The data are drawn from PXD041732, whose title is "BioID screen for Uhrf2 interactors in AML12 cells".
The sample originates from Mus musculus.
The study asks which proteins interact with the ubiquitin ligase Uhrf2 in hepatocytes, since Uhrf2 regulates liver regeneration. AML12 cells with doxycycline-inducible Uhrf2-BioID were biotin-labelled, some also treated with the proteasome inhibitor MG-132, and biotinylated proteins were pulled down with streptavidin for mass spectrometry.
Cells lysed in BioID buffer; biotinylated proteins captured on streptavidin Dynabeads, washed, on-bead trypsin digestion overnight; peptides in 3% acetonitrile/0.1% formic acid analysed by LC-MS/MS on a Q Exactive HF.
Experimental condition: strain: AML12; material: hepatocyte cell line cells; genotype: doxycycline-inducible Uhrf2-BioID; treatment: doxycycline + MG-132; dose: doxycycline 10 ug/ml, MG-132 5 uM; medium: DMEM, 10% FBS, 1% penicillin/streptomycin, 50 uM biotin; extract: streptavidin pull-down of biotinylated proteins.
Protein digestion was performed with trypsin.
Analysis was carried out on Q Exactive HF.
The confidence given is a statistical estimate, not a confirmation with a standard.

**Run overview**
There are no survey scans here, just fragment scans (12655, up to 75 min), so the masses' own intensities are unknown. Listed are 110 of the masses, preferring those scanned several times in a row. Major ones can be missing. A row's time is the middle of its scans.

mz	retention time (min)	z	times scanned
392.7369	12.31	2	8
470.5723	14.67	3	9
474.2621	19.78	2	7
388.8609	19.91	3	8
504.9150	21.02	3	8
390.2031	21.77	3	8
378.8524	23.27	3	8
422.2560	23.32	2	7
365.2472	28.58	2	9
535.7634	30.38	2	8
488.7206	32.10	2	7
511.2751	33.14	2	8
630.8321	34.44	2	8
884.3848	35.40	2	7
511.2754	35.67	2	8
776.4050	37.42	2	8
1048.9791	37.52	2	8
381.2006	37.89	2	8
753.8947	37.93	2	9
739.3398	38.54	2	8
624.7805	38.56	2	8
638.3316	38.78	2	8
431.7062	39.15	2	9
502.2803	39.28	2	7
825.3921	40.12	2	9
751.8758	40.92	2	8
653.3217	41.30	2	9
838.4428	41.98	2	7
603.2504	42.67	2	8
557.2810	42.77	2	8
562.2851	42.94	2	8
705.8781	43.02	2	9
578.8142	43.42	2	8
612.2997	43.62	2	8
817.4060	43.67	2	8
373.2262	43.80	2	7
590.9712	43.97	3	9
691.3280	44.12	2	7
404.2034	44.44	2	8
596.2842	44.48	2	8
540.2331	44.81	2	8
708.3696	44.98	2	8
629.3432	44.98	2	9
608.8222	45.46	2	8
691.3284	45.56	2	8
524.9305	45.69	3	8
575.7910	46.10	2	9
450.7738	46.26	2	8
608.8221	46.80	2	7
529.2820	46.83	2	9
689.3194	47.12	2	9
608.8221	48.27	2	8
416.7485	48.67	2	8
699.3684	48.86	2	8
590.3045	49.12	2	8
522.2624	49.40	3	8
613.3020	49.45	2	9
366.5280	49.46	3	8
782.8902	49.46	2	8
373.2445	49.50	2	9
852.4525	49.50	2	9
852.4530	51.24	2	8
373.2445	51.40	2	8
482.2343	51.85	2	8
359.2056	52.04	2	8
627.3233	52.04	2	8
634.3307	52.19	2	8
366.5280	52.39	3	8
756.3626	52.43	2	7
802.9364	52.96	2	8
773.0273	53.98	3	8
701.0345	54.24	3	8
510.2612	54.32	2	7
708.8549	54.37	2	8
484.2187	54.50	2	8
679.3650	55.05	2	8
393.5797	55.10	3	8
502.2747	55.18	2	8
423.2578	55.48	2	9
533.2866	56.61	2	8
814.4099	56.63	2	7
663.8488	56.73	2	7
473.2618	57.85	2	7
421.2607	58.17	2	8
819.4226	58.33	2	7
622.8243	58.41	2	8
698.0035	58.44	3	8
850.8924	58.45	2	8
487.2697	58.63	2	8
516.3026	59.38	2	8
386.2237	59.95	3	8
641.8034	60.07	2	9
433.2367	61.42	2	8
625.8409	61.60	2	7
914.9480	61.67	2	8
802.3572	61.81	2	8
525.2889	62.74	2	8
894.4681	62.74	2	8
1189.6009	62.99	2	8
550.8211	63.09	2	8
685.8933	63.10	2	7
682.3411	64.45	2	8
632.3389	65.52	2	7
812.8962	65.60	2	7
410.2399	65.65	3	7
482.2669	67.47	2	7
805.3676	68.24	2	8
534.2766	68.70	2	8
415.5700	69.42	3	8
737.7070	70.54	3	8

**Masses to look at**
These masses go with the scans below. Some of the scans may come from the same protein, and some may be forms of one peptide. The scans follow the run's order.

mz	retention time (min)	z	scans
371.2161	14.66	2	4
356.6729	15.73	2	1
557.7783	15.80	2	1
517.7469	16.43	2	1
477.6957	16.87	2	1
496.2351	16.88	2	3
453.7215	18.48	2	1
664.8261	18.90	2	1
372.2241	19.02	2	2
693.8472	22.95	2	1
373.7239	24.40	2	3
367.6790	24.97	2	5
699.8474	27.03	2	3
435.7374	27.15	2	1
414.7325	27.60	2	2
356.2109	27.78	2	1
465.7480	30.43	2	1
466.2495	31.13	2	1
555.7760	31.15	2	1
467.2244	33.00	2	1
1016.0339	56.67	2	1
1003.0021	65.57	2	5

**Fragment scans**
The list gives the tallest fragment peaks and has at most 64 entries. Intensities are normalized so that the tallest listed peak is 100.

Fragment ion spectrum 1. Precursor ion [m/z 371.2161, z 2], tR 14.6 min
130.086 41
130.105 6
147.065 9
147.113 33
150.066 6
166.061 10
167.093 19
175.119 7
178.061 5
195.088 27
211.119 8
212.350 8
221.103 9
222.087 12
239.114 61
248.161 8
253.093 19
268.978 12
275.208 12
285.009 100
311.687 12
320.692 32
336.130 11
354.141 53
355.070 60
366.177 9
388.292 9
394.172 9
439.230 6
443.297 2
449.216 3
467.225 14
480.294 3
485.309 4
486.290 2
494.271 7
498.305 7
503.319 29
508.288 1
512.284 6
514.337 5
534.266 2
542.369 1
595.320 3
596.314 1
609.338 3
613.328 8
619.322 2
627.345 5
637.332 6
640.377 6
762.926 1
Top hit: no confident match

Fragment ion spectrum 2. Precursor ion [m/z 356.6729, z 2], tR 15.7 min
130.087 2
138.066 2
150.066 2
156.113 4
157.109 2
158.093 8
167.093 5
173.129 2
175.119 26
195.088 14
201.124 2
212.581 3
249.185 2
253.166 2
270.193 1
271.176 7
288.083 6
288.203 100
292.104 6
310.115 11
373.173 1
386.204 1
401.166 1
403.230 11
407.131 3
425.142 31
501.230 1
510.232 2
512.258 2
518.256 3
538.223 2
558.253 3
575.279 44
Top hit: none found

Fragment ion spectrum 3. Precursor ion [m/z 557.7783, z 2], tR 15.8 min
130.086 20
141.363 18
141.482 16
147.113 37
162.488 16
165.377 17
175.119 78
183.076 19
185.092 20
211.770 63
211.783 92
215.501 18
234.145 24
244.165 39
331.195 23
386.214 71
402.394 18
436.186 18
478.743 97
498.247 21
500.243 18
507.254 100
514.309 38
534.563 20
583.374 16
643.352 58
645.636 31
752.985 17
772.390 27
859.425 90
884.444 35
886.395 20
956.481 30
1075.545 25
Top hit: TGPSEEKPNR [99%]
Marked peaks: y9 2+ 507.254 | y8 2+ 478.743 | y7 859.425 | y1 175.119 | y3 386.214 | y5 643.352 | y4 514.309 | y8 956.481 | y6 772.390 | y9-H2O 2+ 498.247 | int PS 185.092

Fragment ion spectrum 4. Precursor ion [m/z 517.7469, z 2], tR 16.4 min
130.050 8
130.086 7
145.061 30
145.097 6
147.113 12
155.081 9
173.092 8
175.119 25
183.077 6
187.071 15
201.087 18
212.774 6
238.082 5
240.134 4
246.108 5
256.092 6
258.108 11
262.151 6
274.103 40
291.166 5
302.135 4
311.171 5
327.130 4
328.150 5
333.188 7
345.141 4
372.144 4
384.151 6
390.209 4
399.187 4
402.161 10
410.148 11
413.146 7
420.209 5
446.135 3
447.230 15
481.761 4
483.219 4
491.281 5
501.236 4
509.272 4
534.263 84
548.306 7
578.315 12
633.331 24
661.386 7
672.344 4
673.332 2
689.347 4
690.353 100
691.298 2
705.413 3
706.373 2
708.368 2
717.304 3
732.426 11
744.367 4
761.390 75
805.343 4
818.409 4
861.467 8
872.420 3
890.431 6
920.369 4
Top hit: SGEAGVSNASR [99%]
Marked peaks: y7 690.353 | y5 534.263 | y8 761.390 | b3 274.103 | b2 145.061 | y1 175.119 | y6 633.331 | int EA 201.087 | int GE 187.071 | y4 447.230 | int GEA 258.108 | b5 402.161 | int EA-CO 173.092 | y3 333.188 | int EA-H2O 183.077 | y9 890.431 | b3-H2O 256.092 | y2 262.151 | b5-H2O 384.151 | a3 246.108 | b4-H2O 327.130 | b6-H2O 483.219 | y7-H2O 672.344 | y8-NH3 744.367 | b4 345.141 | y9-H2O 872.420 | y7-NH3 673.332
Likely co-fragmented peptide: NEKSEEEQSSASVK [z=3] - y1 147.113 | y5 491.281 | y6 578.315 | y7 706.373 | b6 717.304

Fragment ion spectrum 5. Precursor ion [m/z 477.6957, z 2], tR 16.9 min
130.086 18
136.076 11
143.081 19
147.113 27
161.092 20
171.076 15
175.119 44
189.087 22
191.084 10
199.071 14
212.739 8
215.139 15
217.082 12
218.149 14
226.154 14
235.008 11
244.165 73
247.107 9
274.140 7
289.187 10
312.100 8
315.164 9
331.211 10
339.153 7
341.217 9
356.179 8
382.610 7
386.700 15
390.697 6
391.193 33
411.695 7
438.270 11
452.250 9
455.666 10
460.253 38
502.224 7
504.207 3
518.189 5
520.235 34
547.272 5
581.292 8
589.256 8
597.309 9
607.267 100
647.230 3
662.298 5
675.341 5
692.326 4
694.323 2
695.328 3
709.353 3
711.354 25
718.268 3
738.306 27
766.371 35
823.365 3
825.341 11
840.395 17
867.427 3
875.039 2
Top hit: ESMSETDR [99%]
Marked peaks: y5 607.267 | y1 175.119 | y4 520.235 | y3 391.193 | y6 738.306 | a2 189.087 | b2-H2O 199.071 | b2 217.082 | y7 825.341 | y5-H2O 589.256 | y4-H2O 502.224 | b6-H2O 647.230
Likely co-fragmented peptide: IENHEGVR [z=2] - y3 331.211 | y4 460.253 | y5 597.309 | y6 711.354 | y7 840.395

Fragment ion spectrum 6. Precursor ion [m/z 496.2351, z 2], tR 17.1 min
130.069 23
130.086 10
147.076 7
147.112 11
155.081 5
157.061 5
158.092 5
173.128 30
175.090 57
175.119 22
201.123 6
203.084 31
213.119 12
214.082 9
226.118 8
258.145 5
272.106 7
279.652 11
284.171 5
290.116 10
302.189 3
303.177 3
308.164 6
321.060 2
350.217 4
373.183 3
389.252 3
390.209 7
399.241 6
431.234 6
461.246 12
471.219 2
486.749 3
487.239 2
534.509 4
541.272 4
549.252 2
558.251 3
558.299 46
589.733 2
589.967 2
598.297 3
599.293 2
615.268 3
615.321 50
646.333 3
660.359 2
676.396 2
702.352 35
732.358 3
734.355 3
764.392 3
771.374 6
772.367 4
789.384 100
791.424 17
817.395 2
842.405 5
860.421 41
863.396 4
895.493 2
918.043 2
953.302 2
Top hit: MASSGPATNR [99%]
Marked peaks: y8 789.384 | a2 175.090 | y6 615.321 | y5 558.299 | y9 860.421 | y7 702.352 | b2 203.084 | y1 175.119 | y4 461.246 | y5 2+ 279.652 | b3 290.116 | int GPA 226.118 | b3-H2O 272.106 | y3 390.209 | y6 2+ 308.164 | y8-H2O 771.374 | int GP 155.081 | y9-H2O 842.405 | y1-NH3 158.092 | y5-NH3 541.272 | y3-NH3 373.183 | y6-NH3 598.297

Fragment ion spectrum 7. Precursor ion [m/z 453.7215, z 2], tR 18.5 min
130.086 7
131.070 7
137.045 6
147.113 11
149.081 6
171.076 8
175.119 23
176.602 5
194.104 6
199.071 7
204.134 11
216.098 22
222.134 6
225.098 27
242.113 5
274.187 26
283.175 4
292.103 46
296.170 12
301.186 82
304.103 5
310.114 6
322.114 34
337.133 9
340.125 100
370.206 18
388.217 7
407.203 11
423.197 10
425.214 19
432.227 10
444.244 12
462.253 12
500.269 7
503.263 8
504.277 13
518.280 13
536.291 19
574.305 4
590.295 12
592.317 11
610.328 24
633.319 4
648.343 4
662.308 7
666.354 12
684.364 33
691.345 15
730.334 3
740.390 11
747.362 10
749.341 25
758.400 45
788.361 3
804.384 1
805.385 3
Top hit: TNTSAMPGK [99%]
Marked peaks: y3 301.186 | b2 216.098 | y7 691.345 | y6 590.295 | y2 204.134 | y1 147.113 | y4 432.227 | y5 503.263 | b2-NH3 199.071 | y1-NH3 130.086 | y3-H2O 283.175 | y8-NH3 788.361 | y8 805.385

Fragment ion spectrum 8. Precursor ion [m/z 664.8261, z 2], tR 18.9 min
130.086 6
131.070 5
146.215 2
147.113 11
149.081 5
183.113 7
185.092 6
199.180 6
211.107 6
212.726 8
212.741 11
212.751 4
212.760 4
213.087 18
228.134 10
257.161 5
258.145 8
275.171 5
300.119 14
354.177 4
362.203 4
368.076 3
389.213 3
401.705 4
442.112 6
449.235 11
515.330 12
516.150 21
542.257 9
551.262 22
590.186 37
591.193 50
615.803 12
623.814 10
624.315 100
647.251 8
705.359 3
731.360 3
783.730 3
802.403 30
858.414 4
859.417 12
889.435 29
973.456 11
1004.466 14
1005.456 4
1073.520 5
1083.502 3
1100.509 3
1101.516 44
Top hit: LNPDSPQQSSQK [99%]
Marked peaks: y10 1101.516 | y7 802.403 | y8 889.435 | y10 2+ 551.262 | int PDS 300.119 | y9 1004.466 | y4 449.235 | y1 147.113 | b2 228.134 | y10-H2O 2+ 542.257 | y2-NH3 258.145 | y1-NH3 130.086 | b2-NH3 211.107 | y2-H2O 257.161 | y2 275.171 | int PQQ 354.177 | y7 2+ 401.705 | y3 362.203 | y6 705.359 | y10-H2O 1083.502

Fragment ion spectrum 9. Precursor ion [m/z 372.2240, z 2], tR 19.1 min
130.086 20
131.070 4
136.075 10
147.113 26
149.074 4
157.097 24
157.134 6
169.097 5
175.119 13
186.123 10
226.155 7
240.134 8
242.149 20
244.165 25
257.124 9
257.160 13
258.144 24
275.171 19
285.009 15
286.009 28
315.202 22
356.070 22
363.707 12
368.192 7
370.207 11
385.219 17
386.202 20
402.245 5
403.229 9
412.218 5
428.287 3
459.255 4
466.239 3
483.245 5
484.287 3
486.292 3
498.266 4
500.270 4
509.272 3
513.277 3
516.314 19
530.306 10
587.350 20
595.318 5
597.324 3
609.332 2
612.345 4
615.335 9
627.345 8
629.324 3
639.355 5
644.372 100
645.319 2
Top hit: VGALQQK [99%]
Marked peaks: y6 644.372 | y1 147.113 | y2-NH3 258.144 | b2 157.097 | y1-NH3 130.086 | y5 587.350 | y3-NH3 386.202 | int LQ 242.149 | y2 275.171 | y4 516.314 | y3-H2O 385.219 | y2-H2O 257.160 | precursor-NH3 2+ 363.707 | int LQQ 370.207 | int QQ 257.124 | y3 403.229 | y6-NH3 627.345

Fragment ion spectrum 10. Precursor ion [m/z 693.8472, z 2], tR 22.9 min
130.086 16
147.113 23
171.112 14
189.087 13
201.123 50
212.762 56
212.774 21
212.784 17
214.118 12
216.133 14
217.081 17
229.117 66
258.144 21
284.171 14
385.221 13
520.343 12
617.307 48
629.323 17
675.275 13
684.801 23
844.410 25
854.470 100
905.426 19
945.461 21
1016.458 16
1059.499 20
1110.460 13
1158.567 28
Top hit: VEVNTSSGEVTHK [99%]
Marked peaks: b2 229.117 | a2 201.123 | y11 1158.567 | y8 844.410 | y1 147.113 | y9 945.461 | y10 1059.499 | y1-NH3 130.086 | y2 284.171 | y3 385.221

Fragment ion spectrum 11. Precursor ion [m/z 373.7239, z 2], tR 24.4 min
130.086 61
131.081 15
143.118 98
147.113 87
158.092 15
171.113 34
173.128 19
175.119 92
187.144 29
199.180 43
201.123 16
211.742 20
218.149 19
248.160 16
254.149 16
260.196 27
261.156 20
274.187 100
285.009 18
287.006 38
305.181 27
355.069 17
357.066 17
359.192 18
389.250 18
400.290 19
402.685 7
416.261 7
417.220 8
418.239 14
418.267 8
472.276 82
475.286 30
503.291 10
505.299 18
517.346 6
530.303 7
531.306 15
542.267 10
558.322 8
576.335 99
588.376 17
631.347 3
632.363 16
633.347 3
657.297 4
Top hit: AVASLSAK [99%]
Marked peaks: y6 576.335 | a2 143.118 | y1 147.113 | y1-NH3 130.086 | b2 171.113 | y3 305.181 | y2 218.149 | int ASLS 359.192 | y5 505.299 | y2-NH3 201.123 | y4 418.267 | y6-H2O 558.322

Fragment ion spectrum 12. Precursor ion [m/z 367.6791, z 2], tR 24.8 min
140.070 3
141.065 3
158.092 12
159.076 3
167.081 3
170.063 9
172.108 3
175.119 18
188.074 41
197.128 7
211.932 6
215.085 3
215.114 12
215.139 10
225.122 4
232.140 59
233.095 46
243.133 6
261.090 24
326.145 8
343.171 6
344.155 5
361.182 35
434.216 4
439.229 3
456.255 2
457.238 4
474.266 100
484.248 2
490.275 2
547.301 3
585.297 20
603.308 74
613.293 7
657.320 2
Top hit: unidentified

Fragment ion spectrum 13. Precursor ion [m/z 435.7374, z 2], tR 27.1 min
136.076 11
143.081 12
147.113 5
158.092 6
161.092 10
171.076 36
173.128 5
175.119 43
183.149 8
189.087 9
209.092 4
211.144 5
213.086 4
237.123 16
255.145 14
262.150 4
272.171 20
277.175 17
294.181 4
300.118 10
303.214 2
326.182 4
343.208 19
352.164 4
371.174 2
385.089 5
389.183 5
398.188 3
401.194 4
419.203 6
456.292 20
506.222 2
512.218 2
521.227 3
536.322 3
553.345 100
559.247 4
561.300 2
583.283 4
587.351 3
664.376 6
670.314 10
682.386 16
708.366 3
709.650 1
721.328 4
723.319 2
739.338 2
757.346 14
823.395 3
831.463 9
Top hit: STEPLAPR [99%]
Marked peaks: y5 553.345 | y1 175.119 | b2-H2O 171.076 | y2 272.171 | y4 456.292 | y3 343.208 | y5 2+ 277.175 | y6 682.386 | y2-NH3 255.145 | b3-H2O 300.118 | a2 161.092 | b2 189.087 | int PL-CO 183.149 | y6-H2O 664.376 | y1-NH3 158.092 | int PL 211.144 | y3-NH3 326.182 | y5-NH3 536.322

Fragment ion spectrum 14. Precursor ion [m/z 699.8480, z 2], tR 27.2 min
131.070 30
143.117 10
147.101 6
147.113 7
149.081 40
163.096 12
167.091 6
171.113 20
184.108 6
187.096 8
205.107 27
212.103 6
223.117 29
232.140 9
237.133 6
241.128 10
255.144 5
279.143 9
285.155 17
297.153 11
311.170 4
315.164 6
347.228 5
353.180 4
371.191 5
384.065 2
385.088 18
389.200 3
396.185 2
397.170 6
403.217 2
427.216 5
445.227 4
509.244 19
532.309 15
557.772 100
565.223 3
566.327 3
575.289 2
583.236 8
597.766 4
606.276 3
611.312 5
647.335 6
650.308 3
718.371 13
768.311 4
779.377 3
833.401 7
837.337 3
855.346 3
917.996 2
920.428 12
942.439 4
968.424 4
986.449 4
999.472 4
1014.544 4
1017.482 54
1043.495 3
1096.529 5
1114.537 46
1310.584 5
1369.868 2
Top hit: VANPPSDADGQSLK [99%]
Marked peaks: y11 2+ 557.772 | y10 1017.482 | y11 1114.537 | b2 171.113 | y10 2+ 509.244 | b3 285.155 | y5 532.309 | y7 718.371 | y9 920.428 | a2 143.117 | int PPSDAD 583.236 | y8 833.401 | y1 147.113 | int NP-CO 184.108 | int PPSD 397.170 | y6 647.335 | int NP 212.103 | y11-H2O 1096.529 | y3 347.228 | y10-H2O 999.472 | y13 2+ 650.308 | y12-NH3 2+ 606.276 | int NPPS 396.185

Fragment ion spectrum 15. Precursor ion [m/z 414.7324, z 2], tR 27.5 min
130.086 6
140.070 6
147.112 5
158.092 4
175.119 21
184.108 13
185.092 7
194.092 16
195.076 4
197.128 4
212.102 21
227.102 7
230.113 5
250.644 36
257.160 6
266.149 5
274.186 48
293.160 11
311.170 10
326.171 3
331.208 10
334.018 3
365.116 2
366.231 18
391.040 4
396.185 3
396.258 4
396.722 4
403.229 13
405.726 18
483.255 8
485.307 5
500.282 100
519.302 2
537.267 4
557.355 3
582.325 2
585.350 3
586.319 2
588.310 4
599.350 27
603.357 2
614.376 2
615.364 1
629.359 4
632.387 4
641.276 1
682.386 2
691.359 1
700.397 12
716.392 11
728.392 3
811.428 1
Top hit: QTVPEVR [99%]
Marked peaks: y4 500.282 | y2 274.186 | y4 2+ 250.644 | y5 599.350 | y1 175.119 | b2-H2O 212.102 | precursor-H2O 2+ 405.726 | y3 403.229 | y6 700.397 | b3-H2O 311.170 | y4-NH3 483.255 | int PE 227.102 | y2-NH3 257.160 | b2 230.113 | y1-NH3 158.092 | int VP 197.128 | b5-H2O 537.267 | int VPE 326.171 | y6-H2O 682.386 | y5-NH3 582.325

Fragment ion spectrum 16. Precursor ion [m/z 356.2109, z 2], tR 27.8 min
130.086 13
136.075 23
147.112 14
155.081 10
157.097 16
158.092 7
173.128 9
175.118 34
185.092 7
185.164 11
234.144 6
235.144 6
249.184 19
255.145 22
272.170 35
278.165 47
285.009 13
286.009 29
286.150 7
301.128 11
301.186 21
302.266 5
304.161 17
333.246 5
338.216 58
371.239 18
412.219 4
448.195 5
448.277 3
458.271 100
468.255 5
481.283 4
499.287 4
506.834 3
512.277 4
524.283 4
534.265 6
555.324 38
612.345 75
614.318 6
Top hit: VGPSVPR [99%]
Marked peaks: y4 458.271 | y6 612.345 | y5 2+ 278.165 | y5 555.324 | y2 272.170 | y1 175.118 | y2-NH3 255.145 | y3 371.239 | b2 157.097 | int GP 155.081 | y1-NH3 158.092 | int PS 185.092

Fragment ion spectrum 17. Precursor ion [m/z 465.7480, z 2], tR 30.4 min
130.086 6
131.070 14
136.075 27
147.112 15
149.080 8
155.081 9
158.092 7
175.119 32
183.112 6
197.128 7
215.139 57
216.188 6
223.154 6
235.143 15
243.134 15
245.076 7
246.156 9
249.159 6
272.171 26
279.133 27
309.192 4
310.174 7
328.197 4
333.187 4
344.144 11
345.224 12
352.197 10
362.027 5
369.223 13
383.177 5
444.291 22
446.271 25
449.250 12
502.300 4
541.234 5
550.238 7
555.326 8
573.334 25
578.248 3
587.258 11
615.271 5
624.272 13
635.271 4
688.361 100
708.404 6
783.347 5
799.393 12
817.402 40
Top hit: LEDEVVAR [99%]
Marked peaks: y6 688.361 | a2 215.139 | y7 817.402 | y1 175.119 | y5 573.334 | y4 444.291 | b2 243.134 | y3 345.224 | y7-H2O 799.393 | int DEV 344.144 | y2 246.156 | y5-H2O 555.326 | int ED 245.076 | y1-NH3 158.092 | y3-NH3 328.197

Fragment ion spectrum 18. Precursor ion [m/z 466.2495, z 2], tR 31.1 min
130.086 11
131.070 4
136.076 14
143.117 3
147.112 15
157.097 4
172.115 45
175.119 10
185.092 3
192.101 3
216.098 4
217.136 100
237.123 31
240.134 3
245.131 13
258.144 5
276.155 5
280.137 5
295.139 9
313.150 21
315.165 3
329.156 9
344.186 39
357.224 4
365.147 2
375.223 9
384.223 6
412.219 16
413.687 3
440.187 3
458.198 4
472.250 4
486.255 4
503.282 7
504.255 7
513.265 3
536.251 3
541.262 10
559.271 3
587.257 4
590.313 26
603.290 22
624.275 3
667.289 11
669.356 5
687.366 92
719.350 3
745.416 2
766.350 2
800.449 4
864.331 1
Top hit: MLPSQVEK [99%]
Marked peaks: a2 217.136 | y6 687.366 | y6 2+ 344.186 | y5 590.313 | int PSQ 313.150 | int PSQV 412.219 | y1 147.112 | b2 245.131 | y1-NH3 130.086 | int PSQVE 541.262 | int PSQ-H2O 295.139 | y3 375.223 | y4 503.282 | y6-H2O 669.356 | y2-H2O 258.144 | y2 276.155 | y4-NH3 486.255 | y7 800.449 | int SQ 216.098 | int PS-CO 157.097 | int PS 185.092 | int SQV 315.165

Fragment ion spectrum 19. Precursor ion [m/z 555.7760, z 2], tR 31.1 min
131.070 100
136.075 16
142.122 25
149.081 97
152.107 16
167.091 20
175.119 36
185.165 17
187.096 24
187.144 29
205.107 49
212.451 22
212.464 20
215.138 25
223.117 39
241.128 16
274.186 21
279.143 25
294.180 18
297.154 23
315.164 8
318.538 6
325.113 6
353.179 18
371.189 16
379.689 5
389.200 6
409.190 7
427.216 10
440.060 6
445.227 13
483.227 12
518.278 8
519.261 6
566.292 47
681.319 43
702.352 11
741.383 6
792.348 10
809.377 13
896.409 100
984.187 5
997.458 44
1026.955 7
Top hit: LTSQDYEVR [99%]
Marked peaks: y7 896.409 | y4 566.292 | y8 997.458 | y5 681.319 | y1 175.119 | a2 187.144 | b2 215.138 | y2 274.186 | imm. Y 136.075 | y6 809.377 | y6-NH3 792.348

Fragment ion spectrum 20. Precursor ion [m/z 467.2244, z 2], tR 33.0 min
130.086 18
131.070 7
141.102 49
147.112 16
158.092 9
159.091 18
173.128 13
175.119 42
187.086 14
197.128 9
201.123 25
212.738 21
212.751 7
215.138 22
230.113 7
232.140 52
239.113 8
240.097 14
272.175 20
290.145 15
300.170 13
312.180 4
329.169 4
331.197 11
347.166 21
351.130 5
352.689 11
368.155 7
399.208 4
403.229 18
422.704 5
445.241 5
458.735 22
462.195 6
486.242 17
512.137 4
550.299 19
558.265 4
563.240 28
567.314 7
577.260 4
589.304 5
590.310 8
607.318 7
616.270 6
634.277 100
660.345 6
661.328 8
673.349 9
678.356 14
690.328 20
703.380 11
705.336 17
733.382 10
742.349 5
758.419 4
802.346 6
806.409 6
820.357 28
Top hit: IWATDDGR [99%]
Marked peaks: y6 634.277 | y2 232.140 | y1 175.119 | y7 820.357 | y5 563.240 | y3 347.166 | a2 272.175 | imm. W 159.091 | b2 300.170 | y1-NH3 158.092 | y7-H2O 802.346 | y4 462.195 | y6-H2O 616.270
Likely co-fragmented peptide: QQQFLDR [z=2] - y2 290.145 | y3 403.229 | y4 550.299 | y5 678.356 | y6 806.409

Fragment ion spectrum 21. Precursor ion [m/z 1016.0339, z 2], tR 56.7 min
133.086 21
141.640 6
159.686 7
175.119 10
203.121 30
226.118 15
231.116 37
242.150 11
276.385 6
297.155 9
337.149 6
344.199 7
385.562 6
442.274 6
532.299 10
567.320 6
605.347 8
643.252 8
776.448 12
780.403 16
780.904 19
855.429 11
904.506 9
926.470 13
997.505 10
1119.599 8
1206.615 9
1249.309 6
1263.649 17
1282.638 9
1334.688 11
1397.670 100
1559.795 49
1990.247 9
Top hit: MVLQPQAGSSQGASSGLSVVK [90%]
Marked peaks: y17 1559.795 | b2 231.116 | a2 203.121 | y17 2+ isotope 780.904 | y14 1263.649 | y17 2+ 780.403 | y8 776.448 | y15 1334.688 | int PQA 297.155 | y10 904.506 | y12 1119.599 | b3 344.199

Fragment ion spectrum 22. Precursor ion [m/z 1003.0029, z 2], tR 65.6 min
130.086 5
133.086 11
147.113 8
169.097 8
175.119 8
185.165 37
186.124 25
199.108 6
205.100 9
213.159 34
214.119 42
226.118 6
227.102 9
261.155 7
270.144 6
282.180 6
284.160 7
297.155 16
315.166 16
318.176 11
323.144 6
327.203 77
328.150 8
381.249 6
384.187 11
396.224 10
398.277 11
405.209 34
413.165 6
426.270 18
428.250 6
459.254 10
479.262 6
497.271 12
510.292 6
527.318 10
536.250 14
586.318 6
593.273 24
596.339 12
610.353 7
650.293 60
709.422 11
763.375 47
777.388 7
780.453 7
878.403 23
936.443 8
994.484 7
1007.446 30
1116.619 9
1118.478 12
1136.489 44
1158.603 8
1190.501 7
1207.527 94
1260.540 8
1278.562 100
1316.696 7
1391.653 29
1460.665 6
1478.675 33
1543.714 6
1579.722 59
Top hit: IVNVTSLAAEEDLGGMSGNK [99%]
Marked peaks: y13 1278.562 | y12 1207.527 | b3 327.203 | y7 650.293 | y16 1579.722 | y8 763.375 | y11 1136.489 | int VN 214.119 | a2 185.165 | b2 213.159 | y4 405.209 | y15 1478.675 | y10 1007.446 | y14 1391.653 | int VN-CO 186.124 | y6 593.273 | y9 878.403 | b4 426.270 | int NVT-H2O 297.155 | int NVT 315.166 | y5 536.250 | b6-H2O 596.339 | y11-H2O 1118.478 | b7-H2O 709.422 | y3 318.176 | a4 398.277 | b5 527.318 | y1 147.113 | b8-H2O 780.453 | precursor-NH3 2+ 994.484 | y2 261.155 | y12-NH3 1190.501 | b5-NH3 510.292 | y15-H2O 1460.665 | y1-NH3 130.086

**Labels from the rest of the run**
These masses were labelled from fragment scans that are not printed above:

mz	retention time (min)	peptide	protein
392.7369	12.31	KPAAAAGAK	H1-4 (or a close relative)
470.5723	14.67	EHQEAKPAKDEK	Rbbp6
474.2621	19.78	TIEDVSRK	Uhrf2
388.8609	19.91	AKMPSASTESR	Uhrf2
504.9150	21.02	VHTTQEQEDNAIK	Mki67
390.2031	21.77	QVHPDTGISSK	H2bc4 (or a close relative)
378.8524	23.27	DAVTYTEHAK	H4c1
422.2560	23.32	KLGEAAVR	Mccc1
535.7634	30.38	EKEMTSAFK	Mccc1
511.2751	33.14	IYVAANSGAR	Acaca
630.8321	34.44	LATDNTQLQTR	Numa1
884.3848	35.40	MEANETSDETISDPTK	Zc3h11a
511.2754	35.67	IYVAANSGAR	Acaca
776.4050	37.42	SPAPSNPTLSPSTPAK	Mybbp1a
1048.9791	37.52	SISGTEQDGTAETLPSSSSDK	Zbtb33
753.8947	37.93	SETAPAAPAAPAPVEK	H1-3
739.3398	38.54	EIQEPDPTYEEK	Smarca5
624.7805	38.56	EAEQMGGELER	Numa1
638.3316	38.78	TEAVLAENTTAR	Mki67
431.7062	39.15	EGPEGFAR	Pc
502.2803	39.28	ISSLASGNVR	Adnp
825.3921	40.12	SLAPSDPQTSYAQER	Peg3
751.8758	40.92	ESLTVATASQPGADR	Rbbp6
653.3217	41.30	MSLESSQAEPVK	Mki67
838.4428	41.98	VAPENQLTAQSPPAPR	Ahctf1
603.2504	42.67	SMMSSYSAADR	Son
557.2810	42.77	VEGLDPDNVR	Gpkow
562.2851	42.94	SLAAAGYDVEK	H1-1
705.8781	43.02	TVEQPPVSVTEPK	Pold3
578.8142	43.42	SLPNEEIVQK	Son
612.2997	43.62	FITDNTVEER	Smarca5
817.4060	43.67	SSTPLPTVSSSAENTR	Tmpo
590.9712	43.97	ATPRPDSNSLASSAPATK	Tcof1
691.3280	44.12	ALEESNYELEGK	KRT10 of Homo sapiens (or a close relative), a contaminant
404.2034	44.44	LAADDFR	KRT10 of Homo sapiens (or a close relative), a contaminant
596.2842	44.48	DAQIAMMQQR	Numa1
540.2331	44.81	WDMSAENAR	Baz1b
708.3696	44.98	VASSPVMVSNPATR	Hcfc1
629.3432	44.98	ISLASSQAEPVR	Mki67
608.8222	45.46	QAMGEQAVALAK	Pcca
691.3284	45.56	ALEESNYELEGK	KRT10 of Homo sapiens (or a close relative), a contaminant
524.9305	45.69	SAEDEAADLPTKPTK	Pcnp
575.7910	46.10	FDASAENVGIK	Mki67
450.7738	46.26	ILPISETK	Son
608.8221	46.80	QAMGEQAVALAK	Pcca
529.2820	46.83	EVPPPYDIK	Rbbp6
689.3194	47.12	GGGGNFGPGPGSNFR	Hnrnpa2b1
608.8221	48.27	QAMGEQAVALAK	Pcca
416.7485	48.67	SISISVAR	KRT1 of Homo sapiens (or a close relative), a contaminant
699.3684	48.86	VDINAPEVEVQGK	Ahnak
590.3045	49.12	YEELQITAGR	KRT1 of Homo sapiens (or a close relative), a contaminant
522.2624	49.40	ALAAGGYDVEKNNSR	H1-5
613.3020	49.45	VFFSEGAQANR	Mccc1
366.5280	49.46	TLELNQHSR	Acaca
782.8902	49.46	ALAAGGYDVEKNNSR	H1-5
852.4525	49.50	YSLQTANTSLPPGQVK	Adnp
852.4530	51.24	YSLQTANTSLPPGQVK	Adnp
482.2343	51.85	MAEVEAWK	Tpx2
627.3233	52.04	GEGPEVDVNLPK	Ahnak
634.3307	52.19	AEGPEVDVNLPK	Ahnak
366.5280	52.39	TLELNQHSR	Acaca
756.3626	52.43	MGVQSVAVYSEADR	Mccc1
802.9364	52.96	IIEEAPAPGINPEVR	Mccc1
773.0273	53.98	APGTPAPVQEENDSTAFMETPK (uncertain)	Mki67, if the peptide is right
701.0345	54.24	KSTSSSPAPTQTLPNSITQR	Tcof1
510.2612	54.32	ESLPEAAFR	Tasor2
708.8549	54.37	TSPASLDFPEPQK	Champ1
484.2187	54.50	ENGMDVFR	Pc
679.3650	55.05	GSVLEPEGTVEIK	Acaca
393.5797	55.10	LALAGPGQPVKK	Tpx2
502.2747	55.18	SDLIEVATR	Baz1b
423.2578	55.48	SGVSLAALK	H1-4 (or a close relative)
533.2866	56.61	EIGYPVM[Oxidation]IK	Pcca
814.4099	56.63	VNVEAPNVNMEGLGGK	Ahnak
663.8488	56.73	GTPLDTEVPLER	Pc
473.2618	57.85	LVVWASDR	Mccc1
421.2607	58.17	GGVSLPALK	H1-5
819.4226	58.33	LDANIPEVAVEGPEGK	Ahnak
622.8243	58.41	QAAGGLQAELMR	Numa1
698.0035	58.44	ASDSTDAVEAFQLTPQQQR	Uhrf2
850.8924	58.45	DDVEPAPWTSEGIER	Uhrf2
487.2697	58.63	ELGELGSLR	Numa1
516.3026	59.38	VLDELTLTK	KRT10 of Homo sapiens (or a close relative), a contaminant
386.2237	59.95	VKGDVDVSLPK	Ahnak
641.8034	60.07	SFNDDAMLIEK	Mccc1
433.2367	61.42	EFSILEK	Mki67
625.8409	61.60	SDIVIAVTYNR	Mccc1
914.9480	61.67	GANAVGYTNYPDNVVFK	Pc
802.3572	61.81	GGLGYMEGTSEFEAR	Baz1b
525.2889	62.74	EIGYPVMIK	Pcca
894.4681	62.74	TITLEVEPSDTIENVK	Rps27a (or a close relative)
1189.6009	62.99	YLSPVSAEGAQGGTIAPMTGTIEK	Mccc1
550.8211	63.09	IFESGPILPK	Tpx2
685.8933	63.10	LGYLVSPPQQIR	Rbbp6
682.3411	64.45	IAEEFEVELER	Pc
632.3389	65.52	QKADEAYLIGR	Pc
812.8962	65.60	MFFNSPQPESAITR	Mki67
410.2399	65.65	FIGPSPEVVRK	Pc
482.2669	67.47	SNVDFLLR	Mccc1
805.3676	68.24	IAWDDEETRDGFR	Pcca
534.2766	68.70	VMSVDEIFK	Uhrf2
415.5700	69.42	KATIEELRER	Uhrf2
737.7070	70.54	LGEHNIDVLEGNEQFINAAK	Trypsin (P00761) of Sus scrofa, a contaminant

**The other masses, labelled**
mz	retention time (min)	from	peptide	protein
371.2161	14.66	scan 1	no label	-
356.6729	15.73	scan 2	no label	-
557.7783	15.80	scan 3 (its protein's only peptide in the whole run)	TGPSEEKPNR	Rbm6 (rests on one peptide)
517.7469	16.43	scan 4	SGEAGVSNASR	Phip
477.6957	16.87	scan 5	ESMSETDR	Ehmt1
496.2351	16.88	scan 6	MASSGPATNR	Mga
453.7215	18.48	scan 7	TNTSAMPGK	Phip
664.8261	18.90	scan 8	LNPDSPQQSSQK	Hjurp
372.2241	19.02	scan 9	VGALQQK	Mga
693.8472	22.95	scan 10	VEVNTSSGEVTHK	Phip
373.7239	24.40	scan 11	AVASLSAK	Tpr
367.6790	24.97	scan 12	no label	-
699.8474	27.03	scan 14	VANPPSDADGQSLK	Mga
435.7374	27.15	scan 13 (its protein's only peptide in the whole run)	STEPLAPR	Bahd1 (rests on one peptide)
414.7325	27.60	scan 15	QTVPEVR	Mga
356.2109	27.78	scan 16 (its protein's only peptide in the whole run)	VGPSVPR	Phf2 (rests on one peptide)
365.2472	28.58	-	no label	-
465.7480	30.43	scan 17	LEDEVVAR	Chd8
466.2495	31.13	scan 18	MLPSQVEK	Hjurp
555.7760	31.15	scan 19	LTSQDYEVR	Chd8
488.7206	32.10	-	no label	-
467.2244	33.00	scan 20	IWATDDGR	Phip (or a close relative)
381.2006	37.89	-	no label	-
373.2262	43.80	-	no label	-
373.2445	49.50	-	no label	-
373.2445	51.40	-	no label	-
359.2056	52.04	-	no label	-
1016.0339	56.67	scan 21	MVLQPQAGSSQGASSGLSVVK	Chd8
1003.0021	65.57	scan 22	IVNVTSLAAEEDLGGMSGNK	Mga

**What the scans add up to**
- Scans 4, 7, 10 and 20: 4 peptides of PH-interacting protein (Phip, Q8VDD9). These scans cover residues 209-216, 659-669, 1534-1542 and 1645-1657 of its 1821 residues. 1 of the peptides could also come from a close relative.
- Scans 6, 9, 14, 15 and 22: 5 peptides of MAX gene-associated protein (Mga, A2AWL7). These scans cover residues 1496-1505, 1538-1544, 2028-2034, 2590-2609 and 2934-2947 of its 3003 residues.
- Scans 8 and 18: 2 peptides of Holliday junction recognition protein (Hjurp, Q6PG16). These scans cover residues 398-405 and 598-609 of its 667 residues.
- Scans 17, 19 and 21: 3 peptides of Chromodomain-helicase-DNA-binding protein 8 (Chd8, Q09XV5). These scans cover residues 402-422, 2028-2035 and 2038-2046 of its 2582 residues.